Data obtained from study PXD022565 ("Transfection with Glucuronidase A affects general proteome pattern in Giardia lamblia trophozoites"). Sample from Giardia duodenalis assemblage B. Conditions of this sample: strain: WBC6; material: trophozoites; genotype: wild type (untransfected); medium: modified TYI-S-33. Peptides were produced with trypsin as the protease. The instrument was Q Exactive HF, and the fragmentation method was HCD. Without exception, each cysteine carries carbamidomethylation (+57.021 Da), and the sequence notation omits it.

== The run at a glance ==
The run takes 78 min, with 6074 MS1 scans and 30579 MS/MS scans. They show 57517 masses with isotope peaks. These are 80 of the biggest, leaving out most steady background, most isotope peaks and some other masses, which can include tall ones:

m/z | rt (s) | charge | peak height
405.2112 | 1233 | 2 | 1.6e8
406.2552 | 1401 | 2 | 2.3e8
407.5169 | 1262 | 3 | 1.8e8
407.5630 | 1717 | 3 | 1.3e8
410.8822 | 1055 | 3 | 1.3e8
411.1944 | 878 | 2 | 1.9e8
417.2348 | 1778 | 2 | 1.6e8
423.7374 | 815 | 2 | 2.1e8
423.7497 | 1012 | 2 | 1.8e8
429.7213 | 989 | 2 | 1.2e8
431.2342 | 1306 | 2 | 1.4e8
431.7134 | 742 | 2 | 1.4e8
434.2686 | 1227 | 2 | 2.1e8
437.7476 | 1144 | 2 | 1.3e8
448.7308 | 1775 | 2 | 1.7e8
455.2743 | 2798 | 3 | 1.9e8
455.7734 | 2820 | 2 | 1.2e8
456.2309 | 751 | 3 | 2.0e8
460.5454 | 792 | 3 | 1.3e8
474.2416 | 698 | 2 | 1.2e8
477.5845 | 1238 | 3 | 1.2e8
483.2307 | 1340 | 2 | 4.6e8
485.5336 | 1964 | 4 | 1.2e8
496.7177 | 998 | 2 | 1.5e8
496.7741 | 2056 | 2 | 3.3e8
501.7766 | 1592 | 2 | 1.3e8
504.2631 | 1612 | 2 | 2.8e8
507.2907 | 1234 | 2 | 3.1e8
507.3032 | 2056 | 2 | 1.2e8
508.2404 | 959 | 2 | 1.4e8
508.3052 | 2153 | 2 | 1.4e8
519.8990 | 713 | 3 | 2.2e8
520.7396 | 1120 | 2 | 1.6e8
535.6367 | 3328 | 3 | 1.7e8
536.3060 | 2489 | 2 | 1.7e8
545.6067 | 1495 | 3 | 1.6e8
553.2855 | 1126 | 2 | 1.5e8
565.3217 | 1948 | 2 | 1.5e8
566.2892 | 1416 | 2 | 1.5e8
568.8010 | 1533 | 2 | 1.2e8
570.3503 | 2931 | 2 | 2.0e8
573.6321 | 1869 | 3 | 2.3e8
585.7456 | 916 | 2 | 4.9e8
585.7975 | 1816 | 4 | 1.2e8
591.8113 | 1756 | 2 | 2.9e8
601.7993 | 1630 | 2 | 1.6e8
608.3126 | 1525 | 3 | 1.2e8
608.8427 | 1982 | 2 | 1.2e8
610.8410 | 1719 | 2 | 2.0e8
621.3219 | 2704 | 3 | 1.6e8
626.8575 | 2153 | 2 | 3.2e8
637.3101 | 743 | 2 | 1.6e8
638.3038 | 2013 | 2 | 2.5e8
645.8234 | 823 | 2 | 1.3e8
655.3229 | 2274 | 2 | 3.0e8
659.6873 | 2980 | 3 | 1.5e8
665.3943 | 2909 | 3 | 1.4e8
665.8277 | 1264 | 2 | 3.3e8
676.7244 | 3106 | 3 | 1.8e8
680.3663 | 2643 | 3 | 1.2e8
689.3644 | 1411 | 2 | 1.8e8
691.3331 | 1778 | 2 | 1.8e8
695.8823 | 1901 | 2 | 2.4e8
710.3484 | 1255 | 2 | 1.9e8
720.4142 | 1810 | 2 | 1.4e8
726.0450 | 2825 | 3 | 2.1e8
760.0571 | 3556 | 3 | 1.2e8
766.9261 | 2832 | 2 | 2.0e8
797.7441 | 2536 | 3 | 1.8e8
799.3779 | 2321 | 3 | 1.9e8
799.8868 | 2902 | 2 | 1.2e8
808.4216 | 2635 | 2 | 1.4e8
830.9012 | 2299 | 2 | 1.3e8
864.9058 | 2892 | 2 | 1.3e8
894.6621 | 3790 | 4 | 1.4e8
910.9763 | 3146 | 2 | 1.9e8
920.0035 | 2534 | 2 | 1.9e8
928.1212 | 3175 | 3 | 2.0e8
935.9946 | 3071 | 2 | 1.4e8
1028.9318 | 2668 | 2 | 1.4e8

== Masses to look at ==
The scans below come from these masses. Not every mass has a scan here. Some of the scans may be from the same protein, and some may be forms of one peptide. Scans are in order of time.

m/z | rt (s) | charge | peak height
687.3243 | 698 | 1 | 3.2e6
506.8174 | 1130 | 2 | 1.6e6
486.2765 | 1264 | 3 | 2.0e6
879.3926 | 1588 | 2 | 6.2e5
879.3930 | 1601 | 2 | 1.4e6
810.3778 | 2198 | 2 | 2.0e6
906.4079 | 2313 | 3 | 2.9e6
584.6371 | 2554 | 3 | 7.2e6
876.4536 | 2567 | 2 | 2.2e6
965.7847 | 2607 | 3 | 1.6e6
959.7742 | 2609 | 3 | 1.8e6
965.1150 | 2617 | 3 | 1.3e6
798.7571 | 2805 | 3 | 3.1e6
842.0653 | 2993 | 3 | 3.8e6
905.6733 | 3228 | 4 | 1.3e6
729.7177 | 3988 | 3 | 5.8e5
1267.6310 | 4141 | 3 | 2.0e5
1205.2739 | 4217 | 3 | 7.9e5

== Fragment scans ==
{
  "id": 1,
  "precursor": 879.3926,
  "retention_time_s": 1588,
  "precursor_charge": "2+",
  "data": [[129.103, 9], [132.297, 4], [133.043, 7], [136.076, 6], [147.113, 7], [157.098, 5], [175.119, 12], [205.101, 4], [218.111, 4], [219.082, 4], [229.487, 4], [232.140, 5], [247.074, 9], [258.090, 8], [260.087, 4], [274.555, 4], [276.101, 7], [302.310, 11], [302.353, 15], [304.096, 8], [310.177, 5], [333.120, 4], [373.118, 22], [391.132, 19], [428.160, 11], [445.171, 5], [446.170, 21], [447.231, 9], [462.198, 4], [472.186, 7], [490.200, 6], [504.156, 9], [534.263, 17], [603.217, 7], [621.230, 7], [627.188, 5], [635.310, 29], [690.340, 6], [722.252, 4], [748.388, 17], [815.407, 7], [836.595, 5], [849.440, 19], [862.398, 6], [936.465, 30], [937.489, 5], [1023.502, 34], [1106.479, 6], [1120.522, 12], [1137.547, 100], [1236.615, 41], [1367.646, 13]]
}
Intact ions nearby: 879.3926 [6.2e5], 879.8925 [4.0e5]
Best candidate: MDGSMVNSSTLTSSNAR (prob. 0.99)
Fragment annotation: 175.12 -> y1 | 447.23 -> y4 | 534.26 -> y5 | 635.31 -> y6 | 748.39 -> y7 | 849.44 -> y8 | 936.47 -> y9 | 1023.50 -> y10 | 1137.55 -> y11 | 1236.62 -> y12 | 1367.65 -> y13 | 247.07 -> b2 | 304.10 -> b3 | 391.13 -> b4 | 621.23 -> b6 | 1120.52 -> y11-17 | 373.12 -> b4-18 | 504.16 -> b5-18 | 603.22 -> b6-18 | 219.08 -> a2 | 276.10 -> a3 | 260.09 -> int(DGS)

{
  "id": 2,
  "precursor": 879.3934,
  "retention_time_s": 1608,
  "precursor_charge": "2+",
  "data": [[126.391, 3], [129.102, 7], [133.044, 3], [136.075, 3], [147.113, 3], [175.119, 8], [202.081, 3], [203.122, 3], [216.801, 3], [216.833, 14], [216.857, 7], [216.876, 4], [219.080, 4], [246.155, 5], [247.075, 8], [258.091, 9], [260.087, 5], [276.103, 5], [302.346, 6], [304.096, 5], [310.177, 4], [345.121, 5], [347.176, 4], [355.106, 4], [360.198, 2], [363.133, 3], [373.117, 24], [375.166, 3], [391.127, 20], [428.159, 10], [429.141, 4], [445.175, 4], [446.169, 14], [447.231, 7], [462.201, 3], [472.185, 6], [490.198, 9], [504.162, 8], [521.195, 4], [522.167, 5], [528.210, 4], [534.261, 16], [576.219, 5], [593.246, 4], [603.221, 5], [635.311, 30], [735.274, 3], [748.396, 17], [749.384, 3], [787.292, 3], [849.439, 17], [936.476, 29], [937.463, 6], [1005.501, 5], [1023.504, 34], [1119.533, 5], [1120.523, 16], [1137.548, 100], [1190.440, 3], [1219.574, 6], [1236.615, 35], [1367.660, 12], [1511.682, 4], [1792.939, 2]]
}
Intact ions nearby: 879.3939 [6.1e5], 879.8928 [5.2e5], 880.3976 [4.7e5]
The same precursor as scan 1 and at about the same time. The peaks in common include scan 1's y6, y7, y8, y9, y10, y11, y12 and y13.
Best candidate: MDGSMVNSSTLTSSNAR (prob. 0.99)
Fragment annotation: 175.12 -> y1 | 246.16 -> y2 | 360.20 -> y3 | 447.23 -> y4 | 534.26 -> y5 | 635.31 -> y6 | 748.40 -> y7 | 849.44 -> y8 | 936.48 -> y9 | 1023.50 -> y10 | 1137.55 -> y11 | 1236.62 -> y12 | 1367.66 -> y13 | 247.08 -> b2 | 304.10 -> b3 | 391.13 -> b4 | 522.17 -> b5 | 735.27 -> b7 | 1005.50 -> y10-18 | 1119.53 -> y11-18 | 1120.52 -> y11-17 | 1219.57 -> y12-17 | 373.12 -> b4-18 | 504.16 -> b5-18 | 603.22 -> b6-18 | 219.08 -> a2 | 276.10 -> a3 | 363.13 -> a4 | 202.08 -> int(NS) | 260.09 -> int(DGS) | 375.17 -> int(GSMV)

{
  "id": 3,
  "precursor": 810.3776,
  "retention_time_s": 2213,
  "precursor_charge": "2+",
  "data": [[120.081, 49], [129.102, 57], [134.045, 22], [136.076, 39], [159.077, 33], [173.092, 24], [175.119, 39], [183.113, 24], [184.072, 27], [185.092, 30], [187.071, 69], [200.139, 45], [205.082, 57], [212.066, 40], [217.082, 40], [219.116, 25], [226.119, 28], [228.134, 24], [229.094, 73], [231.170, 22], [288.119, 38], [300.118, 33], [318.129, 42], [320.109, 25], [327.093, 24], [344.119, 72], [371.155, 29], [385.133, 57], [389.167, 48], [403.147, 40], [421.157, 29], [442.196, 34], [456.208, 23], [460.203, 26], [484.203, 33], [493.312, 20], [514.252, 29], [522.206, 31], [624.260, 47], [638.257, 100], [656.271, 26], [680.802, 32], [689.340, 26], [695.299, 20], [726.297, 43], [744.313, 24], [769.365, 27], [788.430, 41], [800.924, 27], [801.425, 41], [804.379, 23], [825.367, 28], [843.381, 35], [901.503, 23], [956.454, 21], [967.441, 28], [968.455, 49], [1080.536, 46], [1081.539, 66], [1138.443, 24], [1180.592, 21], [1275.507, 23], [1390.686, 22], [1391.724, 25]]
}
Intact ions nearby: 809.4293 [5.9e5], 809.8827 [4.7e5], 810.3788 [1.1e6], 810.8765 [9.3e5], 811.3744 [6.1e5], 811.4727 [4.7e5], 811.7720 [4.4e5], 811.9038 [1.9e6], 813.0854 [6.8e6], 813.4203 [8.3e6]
Best candidate: ETGDVGNAVLAATTDAD (prob. 0.90)
Fragment annotation: 134.05 -> y1 | 205.08 -> y2 | 320.11 -> y3 | 421.16 -> y4 | 522.21 -> y5 | 288.12 -> b3 | 403.15 -> b4 | 744.31 -> b8 | 843.38 -> b9 | 187.07 -> y2-18 | 385.13 -> b4-18 | 484.20 -> b5-18 | 726.30 -> b8-18 | 825.37 -> b9-18 | 1080.54 -> b12-18 | 300.12 -> int(TTD-18) | 318.13 -> int(TTD) | 389.17 -> int(ATTD)

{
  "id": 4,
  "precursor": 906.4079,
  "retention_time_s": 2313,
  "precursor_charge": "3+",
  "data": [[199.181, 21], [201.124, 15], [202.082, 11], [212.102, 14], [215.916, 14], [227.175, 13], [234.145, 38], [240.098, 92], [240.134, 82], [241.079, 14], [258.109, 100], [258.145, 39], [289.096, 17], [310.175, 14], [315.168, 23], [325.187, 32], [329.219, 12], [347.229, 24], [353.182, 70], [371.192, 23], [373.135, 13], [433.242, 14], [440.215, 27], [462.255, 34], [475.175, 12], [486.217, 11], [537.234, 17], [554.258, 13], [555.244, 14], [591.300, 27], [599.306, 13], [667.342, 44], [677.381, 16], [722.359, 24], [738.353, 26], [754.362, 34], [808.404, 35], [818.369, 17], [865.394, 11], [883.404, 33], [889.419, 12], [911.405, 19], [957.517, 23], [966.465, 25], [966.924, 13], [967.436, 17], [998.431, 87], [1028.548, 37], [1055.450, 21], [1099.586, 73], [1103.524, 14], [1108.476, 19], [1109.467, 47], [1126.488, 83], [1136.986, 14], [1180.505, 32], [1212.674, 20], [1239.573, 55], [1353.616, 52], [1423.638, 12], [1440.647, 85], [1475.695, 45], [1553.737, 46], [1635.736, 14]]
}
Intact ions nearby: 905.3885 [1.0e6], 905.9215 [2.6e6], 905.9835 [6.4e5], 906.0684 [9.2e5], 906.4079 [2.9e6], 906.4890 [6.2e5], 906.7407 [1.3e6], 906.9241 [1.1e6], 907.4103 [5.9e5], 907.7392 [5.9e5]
Best candidate: GSLVSYCQWCPTSSHGTPQCLYK with an M+1 precursor (prob. 0.99)
Fragment annotation: 310.18 -> y2 | 808.40 -> y6 | 966.47 -> y8 | 1103.52 -> y9 | 1475.70 -> y13 | 738.35 -> y13(2+) | 1635.74 -> y14 | 818.37 -> y14(2+) | 911.41 -> y15(2+) | 1055.45 -> y17(2+) | 1136.99 -> y18(2+) | 1180.51 -> y19(2+) | 258.15 -> b3 | 966.92 -> y16-17(2+) | 240.13 -> b3-18 | 475.18 -> int(CQW)

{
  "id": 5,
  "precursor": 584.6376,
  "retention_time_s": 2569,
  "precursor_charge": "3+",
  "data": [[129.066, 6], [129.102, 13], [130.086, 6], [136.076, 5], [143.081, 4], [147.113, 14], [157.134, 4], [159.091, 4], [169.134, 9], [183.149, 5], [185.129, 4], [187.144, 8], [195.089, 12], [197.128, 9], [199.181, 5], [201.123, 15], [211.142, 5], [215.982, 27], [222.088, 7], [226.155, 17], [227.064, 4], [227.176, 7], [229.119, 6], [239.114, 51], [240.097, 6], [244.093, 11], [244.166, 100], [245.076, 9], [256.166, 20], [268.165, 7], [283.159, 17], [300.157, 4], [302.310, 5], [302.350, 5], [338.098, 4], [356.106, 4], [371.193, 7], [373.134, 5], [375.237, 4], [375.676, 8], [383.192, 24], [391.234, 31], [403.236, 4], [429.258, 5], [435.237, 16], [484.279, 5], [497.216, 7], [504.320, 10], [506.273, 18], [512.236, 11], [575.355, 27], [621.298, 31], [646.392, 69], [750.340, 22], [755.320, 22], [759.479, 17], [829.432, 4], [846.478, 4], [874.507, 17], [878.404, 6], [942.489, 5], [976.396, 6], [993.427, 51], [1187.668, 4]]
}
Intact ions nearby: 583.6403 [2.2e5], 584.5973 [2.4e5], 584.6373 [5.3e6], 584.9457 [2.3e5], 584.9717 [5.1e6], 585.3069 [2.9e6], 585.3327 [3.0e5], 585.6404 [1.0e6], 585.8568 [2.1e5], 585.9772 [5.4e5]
Best candidate: THPVADEQDIAALFPK (prob. 0.99)
Fragment annotation: 147.11 -> y1 | 244.17 -> y2 | 391.23 -> y3 | 504.32 -> y4 | 575.36 -> y5 | 646.39 -> y6 | 759.48 -> y7 | 874.51 -> y8 | 239.11 -> b2 | 435.24 -> b4 | 506.27 -> b5 | 621.30 -> b6 | 750.34 -> b7 | 375.68 -> b7(2+) | 878.40 -> b8 | 993.43 -> b9 | 497.22 -> b9(2+) | 129.10 -> y1-18 | 130.09 -> y1-17 | 226.16 -> y2-18 | 976.40 -> b9-17 | 143.08 -> int(AA) | 157.13 -> int(IA-28) | 169.13 -> int(PV-28) | 185.13 -> int(IA) | 197.13 -> int(PV) | 201.12 -> int(DI-28) | 227.06 -> int(DE-18) | 229.12 -> int(DI) | 244.09 -> int(QD) | 245.08 -> int(DE) | 256.17 -> int(IAA) | 268.17 -> int(PVA) | 300.16 -> int(DIA) | 371.19 -> int(DIAA) | 373.13 -> int(DEQ) | 383.19 -> int(PVAD) | 403.24 -> int(AALF) | 512.24 -> int(PVADE)

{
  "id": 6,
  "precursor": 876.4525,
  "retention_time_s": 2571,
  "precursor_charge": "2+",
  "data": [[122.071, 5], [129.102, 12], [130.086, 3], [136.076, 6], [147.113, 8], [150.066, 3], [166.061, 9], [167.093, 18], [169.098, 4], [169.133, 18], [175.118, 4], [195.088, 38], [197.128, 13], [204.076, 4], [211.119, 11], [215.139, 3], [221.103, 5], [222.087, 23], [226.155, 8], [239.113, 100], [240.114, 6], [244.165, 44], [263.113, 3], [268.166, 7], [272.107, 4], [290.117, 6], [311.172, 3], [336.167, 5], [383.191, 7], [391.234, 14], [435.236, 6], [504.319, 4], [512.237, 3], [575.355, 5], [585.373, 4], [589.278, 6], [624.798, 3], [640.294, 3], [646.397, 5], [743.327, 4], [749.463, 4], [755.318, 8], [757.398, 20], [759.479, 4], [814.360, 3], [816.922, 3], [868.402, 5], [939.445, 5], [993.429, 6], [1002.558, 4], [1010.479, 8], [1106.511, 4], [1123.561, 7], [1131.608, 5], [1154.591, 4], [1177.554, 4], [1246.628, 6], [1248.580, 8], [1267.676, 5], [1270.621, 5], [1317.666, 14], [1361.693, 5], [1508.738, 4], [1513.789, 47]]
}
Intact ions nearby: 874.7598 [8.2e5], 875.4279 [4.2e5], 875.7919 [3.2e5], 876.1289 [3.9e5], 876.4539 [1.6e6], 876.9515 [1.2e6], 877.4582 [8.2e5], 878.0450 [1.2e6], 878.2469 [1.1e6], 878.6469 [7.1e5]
Same neutral mass as scan 5, in a different charge state and at about the same time. Recurring here: scan 5's b9, y1, y2, y3, y4, y5, y6 and y7.
Best candidate: THPVADEQDIAALFPK (prob. 0.99)
Fragment annotation: 147.11 -> y1 | 244.17 -> y2 | 391.23 -> y3 | 504.32 -> y4 | 575.36 -> y5 | 646.40 -> y6 | 759.48 -> y7 | 1002.56 -> y9 | 1131.61 -> y10 | 1246.63 -> y11 | 1317.67 -> y12 | 1513.79 -> y14 | 757.40 -> y14(2+) | 239.11 -> b2 | 336.17 -> b3 | 435.24 -> b4 | 993.43 -> b9 | 1106.51 -> b10 | 1177.55 -> b11 | 589.28 -> b11(2+) | 1248.58 -> b12 | 624.80 -> b12(2+) | 1508.74 -> b14 | 129.10 -> y1-18 | 130.09 -> y1-17 | 226.16 -> y2-18 | 816.92 -> y15-18(2+) | 221.10 -> b2-18 | 211.12 -> a2 | 169.13 -> int(PV-28) | 197.13 -> int(PV) | 268.17 -> int(PVA) | 383.19 -> int(PVAD) | 512.24 -> int(PVADE) | 640.29 -> int(PVADEQ)

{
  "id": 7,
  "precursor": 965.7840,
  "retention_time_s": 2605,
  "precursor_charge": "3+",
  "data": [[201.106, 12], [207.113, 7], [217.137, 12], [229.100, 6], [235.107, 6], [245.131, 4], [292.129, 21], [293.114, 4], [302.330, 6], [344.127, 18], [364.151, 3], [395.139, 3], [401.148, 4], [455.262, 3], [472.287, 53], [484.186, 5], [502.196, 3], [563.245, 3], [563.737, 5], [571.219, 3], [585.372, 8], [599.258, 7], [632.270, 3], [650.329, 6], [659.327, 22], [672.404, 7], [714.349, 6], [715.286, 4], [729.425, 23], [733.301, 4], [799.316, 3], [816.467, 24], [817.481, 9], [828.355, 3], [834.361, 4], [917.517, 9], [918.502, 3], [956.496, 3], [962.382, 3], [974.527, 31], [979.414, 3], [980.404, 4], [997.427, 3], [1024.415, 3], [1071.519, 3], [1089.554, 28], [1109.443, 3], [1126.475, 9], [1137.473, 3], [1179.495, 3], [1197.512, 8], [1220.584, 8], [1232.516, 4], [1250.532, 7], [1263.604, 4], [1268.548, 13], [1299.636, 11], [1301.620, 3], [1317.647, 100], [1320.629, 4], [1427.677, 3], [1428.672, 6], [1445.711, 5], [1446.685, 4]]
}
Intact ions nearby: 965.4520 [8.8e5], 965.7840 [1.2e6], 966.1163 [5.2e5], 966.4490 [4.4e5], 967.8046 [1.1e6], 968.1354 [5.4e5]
Best candidate: MIGDNTTTYEAAYQPM[+15.9949]DGTSGSLPSLR with an M+3 precursor (prob. 0.85); else something unlisted (prob. 0.15)
Fragment annotation: 472.29 -> y4 | 585.37 -> y5 | 672.40 -> y6 | 729.43 -> y7 | 974.53 -> y10 | 1089.55 -> y11 | 245.13 -> b2 | 632.27 -> b6 | 834.36 -> b8 | 997.43 -> b9 | 1126.48 -> b10 | 1197.51 -> b11 | 1268.55 -> b12 | 455.26 -> y4-17 | 979.41 -> b9-18 | 980.40 -> b9-17 | 1109.44 -> b10-17 | 1179.50 -> b11-18 | 1250.53 -> b12-18 | 217.14 -> a2 | 207.11 -> int(AY-28) | 235.11 -> int(AY) | 292.13 -> int(YQ) | 293.11 -> int(YE) | 364.15 -> int(YEA)

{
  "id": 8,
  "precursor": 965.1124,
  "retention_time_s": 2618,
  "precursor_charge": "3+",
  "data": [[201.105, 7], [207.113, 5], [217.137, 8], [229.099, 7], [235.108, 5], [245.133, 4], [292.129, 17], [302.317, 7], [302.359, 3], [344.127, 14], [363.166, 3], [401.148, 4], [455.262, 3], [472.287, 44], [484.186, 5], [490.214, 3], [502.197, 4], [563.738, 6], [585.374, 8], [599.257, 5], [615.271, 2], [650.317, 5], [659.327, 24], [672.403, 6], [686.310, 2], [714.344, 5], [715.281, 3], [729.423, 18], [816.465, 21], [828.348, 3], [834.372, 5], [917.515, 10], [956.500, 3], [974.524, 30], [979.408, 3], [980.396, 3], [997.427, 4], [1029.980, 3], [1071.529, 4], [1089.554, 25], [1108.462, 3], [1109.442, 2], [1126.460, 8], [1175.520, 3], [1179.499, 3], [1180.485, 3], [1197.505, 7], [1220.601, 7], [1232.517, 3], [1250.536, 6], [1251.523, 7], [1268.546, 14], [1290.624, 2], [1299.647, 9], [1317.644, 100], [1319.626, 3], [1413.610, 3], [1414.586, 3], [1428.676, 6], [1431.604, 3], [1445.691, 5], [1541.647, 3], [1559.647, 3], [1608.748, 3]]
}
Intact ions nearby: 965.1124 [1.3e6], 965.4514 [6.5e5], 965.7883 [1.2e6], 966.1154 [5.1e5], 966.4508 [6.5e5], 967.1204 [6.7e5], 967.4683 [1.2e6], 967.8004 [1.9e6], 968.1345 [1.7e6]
Best candidate: MIGDNTTTYEAAYQPM[+15.9949]DGTSGSLPSLR with an M+1 precursor (prob. 0.98)
Fragment annotation: 472.29 -> y4 | 585.37 -> y5 | 672.40 -> y6 | 729.42 -> y7 | 816.47 -> y8 | 917.52 -> y9 | 974.52 -> y10 | 1089.55 -> y11 | 1029.98 -> y19(2+) | 245.13 -> b2 | 834.37 -> b8 | 997.43 -> b9 | 1126.46 -> b10 | 1197.51 -> b11 | 1268.55 -> b12 | 1431.60 -> b13 | 1559.65 -> b14 | 455.26 -> y4-17 | 956.50 -> y10-18 | 1071.53 -> y11-18 | 979.41 -> b9-18 | 980.40 -> b9-17 | 1108.46 -> b10-18 | 1109.44 -> b10-17 | 1179.50 -> b11-18 | 1180.49 -> b11-17 | 1250.54 -> b12-18 | 1251.52 -> b12-17 | 1413.61 -> b13-18 | 1414.59 -> b13-17 | 1541.65 -> b14-18 | 217.14 -> a2 | 207.11 -> int(AY-28) | 235.11 -> int(AY) | 292.13 -> int(YQ) | 363.17 -> int(AYQ)

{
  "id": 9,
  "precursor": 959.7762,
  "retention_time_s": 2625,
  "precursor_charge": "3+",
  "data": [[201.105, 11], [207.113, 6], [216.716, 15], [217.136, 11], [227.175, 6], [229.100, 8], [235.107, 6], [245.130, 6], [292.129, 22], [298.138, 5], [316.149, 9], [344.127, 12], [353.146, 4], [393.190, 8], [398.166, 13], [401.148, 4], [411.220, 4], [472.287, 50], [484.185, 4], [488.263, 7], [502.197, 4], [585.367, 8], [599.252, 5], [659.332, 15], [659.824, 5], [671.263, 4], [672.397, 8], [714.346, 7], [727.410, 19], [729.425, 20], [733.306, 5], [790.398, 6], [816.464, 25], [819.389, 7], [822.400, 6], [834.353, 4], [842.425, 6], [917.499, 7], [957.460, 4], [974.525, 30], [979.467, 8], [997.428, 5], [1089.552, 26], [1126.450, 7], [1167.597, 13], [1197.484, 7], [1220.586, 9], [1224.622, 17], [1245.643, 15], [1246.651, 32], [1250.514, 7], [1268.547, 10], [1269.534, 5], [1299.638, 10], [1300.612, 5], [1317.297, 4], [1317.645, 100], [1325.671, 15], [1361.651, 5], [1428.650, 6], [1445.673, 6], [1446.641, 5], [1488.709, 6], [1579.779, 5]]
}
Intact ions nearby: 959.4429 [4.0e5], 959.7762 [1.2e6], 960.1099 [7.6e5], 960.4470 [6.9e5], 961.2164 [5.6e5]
Best candidate: MIGDNTTTYEAAYQPMDGTSGSLPSLR with an M+1 precursor (prob. 0.99)
Fragment annotation: 472.29 -> y4 | 585.37 -> y5 | 672.40 -> y6 | 729.43 -> y7 | 816.46 -> y8 | 917.50 -> y9 | 974.53 -> y10 | 1089.55 -> y11 | 1220.59 -> y12 | 1317.65 -> y13 | 659.33 -> y13(2+) | 245.13 -> b2 | 733.31 -> b7 | 834.35 -> b8 | 997.43 -> b9 | 1268.55 -> b12 | 1299.64 -> y13-18 | 1300.61 -> y13-17 | 714.35 -> y14-18(2+) | 1250.51 -> b12-18 | 217.14 -> a2 | 201.11 -> int(PM-28) | 207.11 -> int(AY-28) | 229.10 -> int(PM) | 235.11 -> int(AY) | 292.13 -> int(YQ) | 344.13 -> int(PMD) | 401.15 -> int(PMDG) | 502.20 -> int(PMDGT)

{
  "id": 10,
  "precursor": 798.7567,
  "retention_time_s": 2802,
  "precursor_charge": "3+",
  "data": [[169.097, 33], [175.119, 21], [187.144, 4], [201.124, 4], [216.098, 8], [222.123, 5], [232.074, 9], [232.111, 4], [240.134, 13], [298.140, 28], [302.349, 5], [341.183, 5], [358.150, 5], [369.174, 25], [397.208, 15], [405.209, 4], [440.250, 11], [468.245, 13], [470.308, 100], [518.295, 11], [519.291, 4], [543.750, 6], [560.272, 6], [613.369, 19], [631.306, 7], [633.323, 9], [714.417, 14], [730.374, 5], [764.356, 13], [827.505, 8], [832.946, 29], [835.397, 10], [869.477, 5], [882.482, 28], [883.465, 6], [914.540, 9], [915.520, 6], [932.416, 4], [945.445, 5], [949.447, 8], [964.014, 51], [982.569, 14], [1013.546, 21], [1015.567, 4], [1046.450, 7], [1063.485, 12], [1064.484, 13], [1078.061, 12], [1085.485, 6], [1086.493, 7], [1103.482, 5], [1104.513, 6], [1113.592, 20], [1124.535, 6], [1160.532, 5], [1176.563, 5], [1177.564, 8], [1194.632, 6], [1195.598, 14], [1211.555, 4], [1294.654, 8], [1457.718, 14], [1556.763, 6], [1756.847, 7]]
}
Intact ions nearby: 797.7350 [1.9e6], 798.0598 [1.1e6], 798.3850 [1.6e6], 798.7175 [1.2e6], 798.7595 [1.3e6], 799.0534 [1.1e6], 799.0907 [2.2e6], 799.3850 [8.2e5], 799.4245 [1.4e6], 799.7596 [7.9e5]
Best candidate: APAEVYVAGWRPDLGAVGDPVVR (prob. 0.99)
Fragment annotation: 175.12 -> y1 | 470.31 -> y4 | 869.48 -> y9 | 982.57 -> y10 | 1194.63 -> y12 | 832.95 -> y16(2+) | 882.48 -> y17(2+) | 964.01 -> y18(2+) | 1013.55 -> y19(2+) | 1078.06 -> y20(2+) | 1113.59 -> y21(2+) | 169.10 -> b2 | 240.13 -> b3 | 369.17 -> b4 | 468.25 -> b5 | 631.31 -> b6 | 730.37 -> b7 | 222.12 -> b3-18 | 341.18 -> a4 | 440.25 -> a5 | 298.14 -> int(PAE) | 397.21 -> int(PAEV) | 560.27 -> int(PAEVY)

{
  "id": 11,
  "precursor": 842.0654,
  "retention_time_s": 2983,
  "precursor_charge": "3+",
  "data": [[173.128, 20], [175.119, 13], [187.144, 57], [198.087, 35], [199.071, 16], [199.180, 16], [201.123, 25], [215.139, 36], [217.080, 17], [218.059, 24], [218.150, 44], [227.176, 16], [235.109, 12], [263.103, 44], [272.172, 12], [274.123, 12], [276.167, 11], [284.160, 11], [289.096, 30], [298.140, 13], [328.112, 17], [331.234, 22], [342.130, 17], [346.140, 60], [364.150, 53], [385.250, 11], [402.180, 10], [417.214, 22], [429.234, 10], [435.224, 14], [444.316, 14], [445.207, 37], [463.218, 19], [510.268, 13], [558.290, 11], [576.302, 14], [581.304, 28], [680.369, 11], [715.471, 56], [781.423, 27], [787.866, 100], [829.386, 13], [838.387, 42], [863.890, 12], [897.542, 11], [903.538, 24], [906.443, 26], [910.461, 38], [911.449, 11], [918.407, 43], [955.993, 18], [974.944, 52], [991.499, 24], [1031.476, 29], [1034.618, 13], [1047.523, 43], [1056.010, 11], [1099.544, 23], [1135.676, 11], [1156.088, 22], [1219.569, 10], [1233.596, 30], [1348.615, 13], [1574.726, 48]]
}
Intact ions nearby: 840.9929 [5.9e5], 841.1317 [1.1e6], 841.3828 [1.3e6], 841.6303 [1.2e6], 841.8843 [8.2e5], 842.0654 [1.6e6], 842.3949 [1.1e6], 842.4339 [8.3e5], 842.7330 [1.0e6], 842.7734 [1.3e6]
Best candidate: FDTVILCTPEDWHETVAAYTR (prob. 0.99)
Fragment annotation: 175.12 -> y1 | 276.17 -> y2 | 510.27 -> y4 | 581.30 -> y5 | 680.37 -> y6 | 781.42 -> y7 | 910.46 -> y8 | 1233.60 -> y10 | 1348.62 -> y11 | 1574.73 -> y13 | 787.87 -> y13(2+) | 838.39 -> y14(2+) | 918.41 -> y15(2+) | 974.94 -> y16(2+) | 1031.48 -> y17(2+) | 263.10 -> b2 | 364.15 -> b3 | 463.22 -> b4 | 576.30 -> b5 | 1047.52 -> b9 | 829.39 -> y14-18(2+) | 346.14 -> b3-18 | 445.21 -> b4-18 | 558.29 -> b5-18 | 235.11 -> a2 | 435.22 -> a4 | 173.13 -> int(TV-28) | 199.07 -> int(DT-18) | 199.18 -> int(IL-28) | 201.12 -> int(TV) | 217.08 -> int(DT) | 227.18 -> int(IL) | 274.12 -> int(LC) | 342.13 -> int(PED) | 429.23 -> int(DTVI)

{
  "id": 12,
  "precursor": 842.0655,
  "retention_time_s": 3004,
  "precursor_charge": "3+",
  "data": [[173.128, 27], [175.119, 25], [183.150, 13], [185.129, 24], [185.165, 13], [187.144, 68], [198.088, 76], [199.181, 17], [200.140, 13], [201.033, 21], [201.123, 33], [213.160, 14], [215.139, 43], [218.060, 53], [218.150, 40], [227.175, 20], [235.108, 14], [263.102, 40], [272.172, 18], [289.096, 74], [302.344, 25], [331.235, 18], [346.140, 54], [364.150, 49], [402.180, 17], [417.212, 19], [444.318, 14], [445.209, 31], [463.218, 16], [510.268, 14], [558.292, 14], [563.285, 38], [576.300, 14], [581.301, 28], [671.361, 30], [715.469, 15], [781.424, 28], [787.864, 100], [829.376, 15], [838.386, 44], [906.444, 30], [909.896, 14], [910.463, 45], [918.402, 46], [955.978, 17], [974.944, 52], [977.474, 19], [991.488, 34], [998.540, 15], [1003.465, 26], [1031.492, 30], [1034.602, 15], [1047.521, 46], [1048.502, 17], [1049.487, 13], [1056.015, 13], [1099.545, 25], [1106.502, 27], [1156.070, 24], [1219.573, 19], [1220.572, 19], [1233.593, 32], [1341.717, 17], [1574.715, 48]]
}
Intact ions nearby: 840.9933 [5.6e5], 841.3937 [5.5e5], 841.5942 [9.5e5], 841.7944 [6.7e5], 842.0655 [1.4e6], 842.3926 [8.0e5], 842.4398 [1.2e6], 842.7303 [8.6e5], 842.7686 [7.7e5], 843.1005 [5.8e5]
Same precursor as scan 11 and at about the same time. Recurring here: that scan's y8, y10, y13, y13(2+), y14(2+), y15(2+), y16(2+) and y17(2+).
Best candidate: FDTVILCTPEDWHETVAAYTR (prob. 0.99)
Fragment annotation: 175.12 -> y1 | 510.27 -> y4 | 581.30 -> y5 | 781.42 -> y7 | 910.46 -> y8 | 1233.59 -> y10 | 1574.72 -> y13 | 787.86 -> y13(2+) | 838.39 -> y14(2+) | 918.40 -> y15(2+) | 974.94 -> y16(2+) | 1031.49 -> y17(2+) | 263.10 -> b2 | 364.15 -> b3 | 463.22 -> b4 | 576.30 -> b5 | 1047.52 -> b9 | 563.29 -> y5-18 | 829.38 -> y14-18(2+) | 909.90 -> y15-17(2+) | 346.14 -> b3-18 | 445.21 -> b4-18 | 558.29 -> b5-18 | 235.11 -> a2 | 173.13 -> int(TV-28) | 185.17 -> int(VI-28) | 199.18 -> int(IL-28) | 201.12 -> int(TV) | 213.16 -> int(VI) | 227.18 -> int(IL)

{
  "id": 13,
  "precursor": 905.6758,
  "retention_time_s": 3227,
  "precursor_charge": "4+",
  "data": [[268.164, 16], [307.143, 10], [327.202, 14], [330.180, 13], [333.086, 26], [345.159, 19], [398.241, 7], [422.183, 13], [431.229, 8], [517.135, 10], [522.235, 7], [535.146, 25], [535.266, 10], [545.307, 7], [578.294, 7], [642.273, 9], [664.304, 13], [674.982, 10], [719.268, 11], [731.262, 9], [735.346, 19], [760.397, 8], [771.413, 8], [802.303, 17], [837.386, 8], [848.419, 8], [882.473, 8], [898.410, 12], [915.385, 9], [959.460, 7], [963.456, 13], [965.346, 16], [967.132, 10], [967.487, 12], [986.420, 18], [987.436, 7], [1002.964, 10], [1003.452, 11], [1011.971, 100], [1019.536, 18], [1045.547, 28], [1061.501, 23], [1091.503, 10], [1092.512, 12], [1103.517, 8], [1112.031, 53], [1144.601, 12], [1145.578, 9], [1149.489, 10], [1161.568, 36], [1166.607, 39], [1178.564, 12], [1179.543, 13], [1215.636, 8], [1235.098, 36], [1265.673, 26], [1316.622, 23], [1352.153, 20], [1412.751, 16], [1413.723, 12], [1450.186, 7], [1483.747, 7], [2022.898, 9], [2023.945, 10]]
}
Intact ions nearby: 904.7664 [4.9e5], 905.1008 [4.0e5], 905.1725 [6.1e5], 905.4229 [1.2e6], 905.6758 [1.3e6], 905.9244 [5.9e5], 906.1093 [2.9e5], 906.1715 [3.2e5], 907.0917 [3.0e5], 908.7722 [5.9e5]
Best candidate: ALCGDSDPVAYFVTVPDHLYLRDDTFQNTCK with an M+2 precursor (prob. 0.90)
Fragment annotation: 307.14 -> y2 | 522.24 -> y4 | 898.41 -> y7 | 963.46 -> y15(2+) | 1011.97 -> y16(2+) | 674.98 -> y16(3+) | 1061.50 -> y17(2+) | 1112.03 -> y18(2+) | 1161.57 -> y19(2+) | 1235.10 -> y20(2+) | 1316.62 -> y21(2+) | 1352.15 -> y22(2+) | 1450.19 -> y24(2+) | 967.13 -> y24(3+) | 345.16 -> b3 | 719.27 -> b7 | 915.39 -> b9 | 986.42 -> b10 | 1149.49 -> b11 | 1002.96 -> y16-18(2+) | 1003.45 -> y16-17(2+) | 1103.52 -> y18-17(2+) | 268.16 -> int(PVA) | 333.09 -> int(CGD) | 431.23 -> int(PVAY) | 578.29 -> int(PVAYF)

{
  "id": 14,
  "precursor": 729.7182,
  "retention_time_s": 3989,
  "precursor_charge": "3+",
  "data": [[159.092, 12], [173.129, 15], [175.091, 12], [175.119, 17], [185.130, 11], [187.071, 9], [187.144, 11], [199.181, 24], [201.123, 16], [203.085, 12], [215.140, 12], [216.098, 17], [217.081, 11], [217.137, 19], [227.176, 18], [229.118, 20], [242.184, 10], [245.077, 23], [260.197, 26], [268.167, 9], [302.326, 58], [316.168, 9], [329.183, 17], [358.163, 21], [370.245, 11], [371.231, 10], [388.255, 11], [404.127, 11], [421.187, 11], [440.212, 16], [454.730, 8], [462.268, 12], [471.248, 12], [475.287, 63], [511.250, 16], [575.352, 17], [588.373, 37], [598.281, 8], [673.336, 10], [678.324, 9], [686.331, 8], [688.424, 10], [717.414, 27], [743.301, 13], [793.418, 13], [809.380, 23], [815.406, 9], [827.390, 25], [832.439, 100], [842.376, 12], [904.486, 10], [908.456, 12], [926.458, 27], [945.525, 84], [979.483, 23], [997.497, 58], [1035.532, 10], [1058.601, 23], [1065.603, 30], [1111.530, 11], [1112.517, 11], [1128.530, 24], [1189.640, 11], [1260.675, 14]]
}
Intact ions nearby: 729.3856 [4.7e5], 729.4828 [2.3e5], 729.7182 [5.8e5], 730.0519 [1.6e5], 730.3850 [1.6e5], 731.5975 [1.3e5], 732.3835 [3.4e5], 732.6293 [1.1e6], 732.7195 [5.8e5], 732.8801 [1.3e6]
Best candidate: APVDQSQTVAMLLDEISQLK with an M+1 precursor (prob. 0.99)
Fragment annotation: 260.20 -> y2 | 388.26 -> y3 | 475.29 -> y4 | 588.37 -> y5 | 717.41 -> y6 | 832.44 -> y7 | 945.53 -> y8 | 1058.60 -> y9 | 1189.64 -> y10 | 1260.68 -> y11 | 268.17 -> b3 | 511.25 -> b5 | 598.28 -> b6 | 827.39 -> b8 | 926.46 -> b9 | 997.50 -> b10 | 1128.53 -> b11 | 242.18 -> y2-18 | 370.25 -> y3-18 | 371.23 -> y3-17 | 815.41 -> y7-17 | 809.38 -> b8-18 | 908.46 -> b9-18 | 979.48 -> b10-18 | 173.13 -> int(TV-28) | 175.09 -> int(AM-28) | 199.18 -> int(LL-28) | 201.12 -> int(TV) | 203.09 -> int(AM) | 216.10 -> int(QS) | 217.08 -> int(DE-28) | 227.18 -> int(LL) | 229.12 -> int(LD) | 245.08 -> int(DE) | 316.17 -> int(AML) | 329.18 -> int(QTV) | 358.16 -> int(LDE) | 440.21 -> int(PVDQ) | 471.25 -> int(LLDE)

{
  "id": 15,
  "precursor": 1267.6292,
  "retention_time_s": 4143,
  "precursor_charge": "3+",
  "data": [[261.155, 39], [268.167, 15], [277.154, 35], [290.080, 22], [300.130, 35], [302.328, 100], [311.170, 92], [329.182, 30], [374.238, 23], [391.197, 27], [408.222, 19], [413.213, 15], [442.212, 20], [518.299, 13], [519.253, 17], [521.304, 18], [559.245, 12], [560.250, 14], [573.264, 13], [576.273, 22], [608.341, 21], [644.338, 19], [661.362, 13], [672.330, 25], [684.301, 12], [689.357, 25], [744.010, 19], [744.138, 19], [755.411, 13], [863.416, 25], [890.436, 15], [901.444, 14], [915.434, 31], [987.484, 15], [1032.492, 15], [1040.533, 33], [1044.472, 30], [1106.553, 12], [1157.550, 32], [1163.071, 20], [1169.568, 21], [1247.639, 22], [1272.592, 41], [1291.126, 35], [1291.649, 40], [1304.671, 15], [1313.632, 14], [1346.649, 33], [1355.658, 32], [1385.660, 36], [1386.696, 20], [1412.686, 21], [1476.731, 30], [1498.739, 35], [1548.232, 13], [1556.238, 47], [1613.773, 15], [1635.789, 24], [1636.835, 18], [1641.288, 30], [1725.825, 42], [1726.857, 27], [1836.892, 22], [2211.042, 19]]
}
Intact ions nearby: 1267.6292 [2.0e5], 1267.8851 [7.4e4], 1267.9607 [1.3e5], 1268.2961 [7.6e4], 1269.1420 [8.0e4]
Best candidate: YLNQGICELQSGLLFIDEAHLLDLECFSFLNK with an M+1 precursor (prob. 0.95)
Fragment annotation: 261.16 -> y2 | 374.24 -> y3 | 521.30 -> y4 | 608.34 -> y5 | 755.41 -> y6 | 915.43 -> y7 | 1044.47 -> y8 | 1157.55 -> y9 | 1272.59 -> y10 | 1385.66 -> y11 | 1498.74 -> y12 | 1635.79 -> y13 | 1032.49 -> y17(2+) | 2211.04 -> y18 | 1247.64 -> y21(2+) | 1291.13 -> y22(2+) | 1556.24 -> y26(2+) | 1641.29 -> y28(2+) | 277.15 -> b2 | 391.20 -> b3 | 519.25 -> b4 | 576.27 -> b5 | 689.36 -> b6 | 1476.73 -> b13 | 1346.65 -> y23-17(2+) | 559.25 -> b5-17 | 672.33 -> b6-17 | 1313.63 -> b23-17(2+) | 661.36 -> a6 | 290.08 -> int(CE) | 300.13 -> int(NQG) | 311.17 -> int(LQS-18) | 329.18 -> int(LQS) | 413.21 -> int(LNQG) | 560.25 -> b5-17+i

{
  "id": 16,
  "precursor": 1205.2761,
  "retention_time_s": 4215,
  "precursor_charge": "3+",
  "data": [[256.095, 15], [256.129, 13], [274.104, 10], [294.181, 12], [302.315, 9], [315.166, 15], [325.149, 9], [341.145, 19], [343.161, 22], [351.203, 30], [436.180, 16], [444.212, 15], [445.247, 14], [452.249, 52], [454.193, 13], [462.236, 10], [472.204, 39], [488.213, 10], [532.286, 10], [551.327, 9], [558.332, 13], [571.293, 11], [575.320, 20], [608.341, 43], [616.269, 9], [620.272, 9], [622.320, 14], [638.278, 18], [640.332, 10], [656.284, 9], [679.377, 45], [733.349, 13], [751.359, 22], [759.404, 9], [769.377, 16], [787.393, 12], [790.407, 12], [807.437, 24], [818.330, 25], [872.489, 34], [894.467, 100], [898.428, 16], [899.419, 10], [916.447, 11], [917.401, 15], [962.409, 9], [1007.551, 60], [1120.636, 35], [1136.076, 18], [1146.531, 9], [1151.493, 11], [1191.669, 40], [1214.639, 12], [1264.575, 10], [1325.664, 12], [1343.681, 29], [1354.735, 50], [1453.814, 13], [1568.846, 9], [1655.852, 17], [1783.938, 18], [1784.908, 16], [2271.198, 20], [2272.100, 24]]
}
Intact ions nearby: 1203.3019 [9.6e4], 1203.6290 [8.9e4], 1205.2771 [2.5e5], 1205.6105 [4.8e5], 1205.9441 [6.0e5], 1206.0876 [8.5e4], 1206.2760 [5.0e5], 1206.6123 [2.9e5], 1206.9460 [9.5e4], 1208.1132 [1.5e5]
Best candidate: [+42.0106]-SSGPTPSIFISNIPENFGASDVYALLSQAGVTGFK (prob. 0.99)
Fragment annotation: 294.18 -> y2 | 351.20 -> y3 | 452.25 -> y4 | 551.33 -> y5 | 608.34 -> y6 | 679.38 -> y7 | 807.44 -> y8 | 894.47 -> y9 | 1007.55 -> y10 | 1120.64 -> y11 | 1191.67 -> y12 | 1354.74 -> y13 | 1453.81 -> y14 | 1568.85 -> y15 | 1655.85 -> y16 | 1783.94 -> y18 | 1136.08 -> y22(2+) | 274.10 -> b3 | 472.20 -> b5 | 656.28 -> b7 | 769.38 -> b8 | 916.45 -> b9 | 1343.68 -> b13 | 790.41 -> y8-17 | 256.10 -> b3-18 | 454.19 -> b5-18 | 638.28 -> b7-18 | 751.36 -> b8-18 | 898.43 -> b9-18 | 1325.66 -> b13-18 | 444.21 -> a5 | 256.13 -> int(GPT) | 315.17 -> int(ISN) | 341.15 -> int(PEN) | 343.16 -> int(SGPT) | 445.25 -> int(PSIF) | 462.24 -> int(FISN) | 488.21 -> int(PENF) | 558.33 -> int(PSIFI) | 616.27 -> int(PENFGA)

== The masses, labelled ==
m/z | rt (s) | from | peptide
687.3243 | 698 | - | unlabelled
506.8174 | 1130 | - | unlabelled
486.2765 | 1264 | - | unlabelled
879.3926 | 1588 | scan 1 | MDGSMVNSSTLTSSNAR
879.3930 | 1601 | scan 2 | MDGSMVNSSTLTSSNAR
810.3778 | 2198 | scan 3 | ETGDVGNAVLAATTDAD
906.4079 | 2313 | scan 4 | GSLVSYCQWCPTSSHGTPQCLYK with an M+1 precursor
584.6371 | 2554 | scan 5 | THPVADEQDIAALFPK
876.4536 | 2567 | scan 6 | THPVADEQDIAALFPK
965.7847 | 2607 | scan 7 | MIGDNTTTYEAAYQPM[+15.9949]DGTSGSLPSLR with an M+3 precursor
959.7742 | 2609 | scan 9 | MIGDNTTTYEAAYQPMDGTSGSLPSLR with an M+1 precursor
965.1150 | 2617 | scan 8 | MIGDNTTTYEAAYQPM[+15.9949]DGTSGSLPSLR with an M+1 precursor
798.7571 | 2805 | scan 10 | APAEVYVAGWRPDLGAVGDPVVR
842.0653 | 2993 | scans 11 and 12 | FDTVILCTPEDWHETVAAYTR
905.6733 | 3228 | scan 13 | ALCGDSDPVAYFVTVPDHLYLRDDTFQNTCK with an M+2 precursor
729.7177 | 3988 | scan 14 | APVDQSQTVAMLLDEISQLK with an M+1 precursor
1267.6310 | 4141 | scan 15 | YLNQGICELQSGLLFIDEAHLLDLECFSFLNK with an M+1 precursor
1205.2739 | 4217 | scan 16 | [+42.0106]-SSGPTPSIFISNIPENFGASDVYALLSQAGVTGFK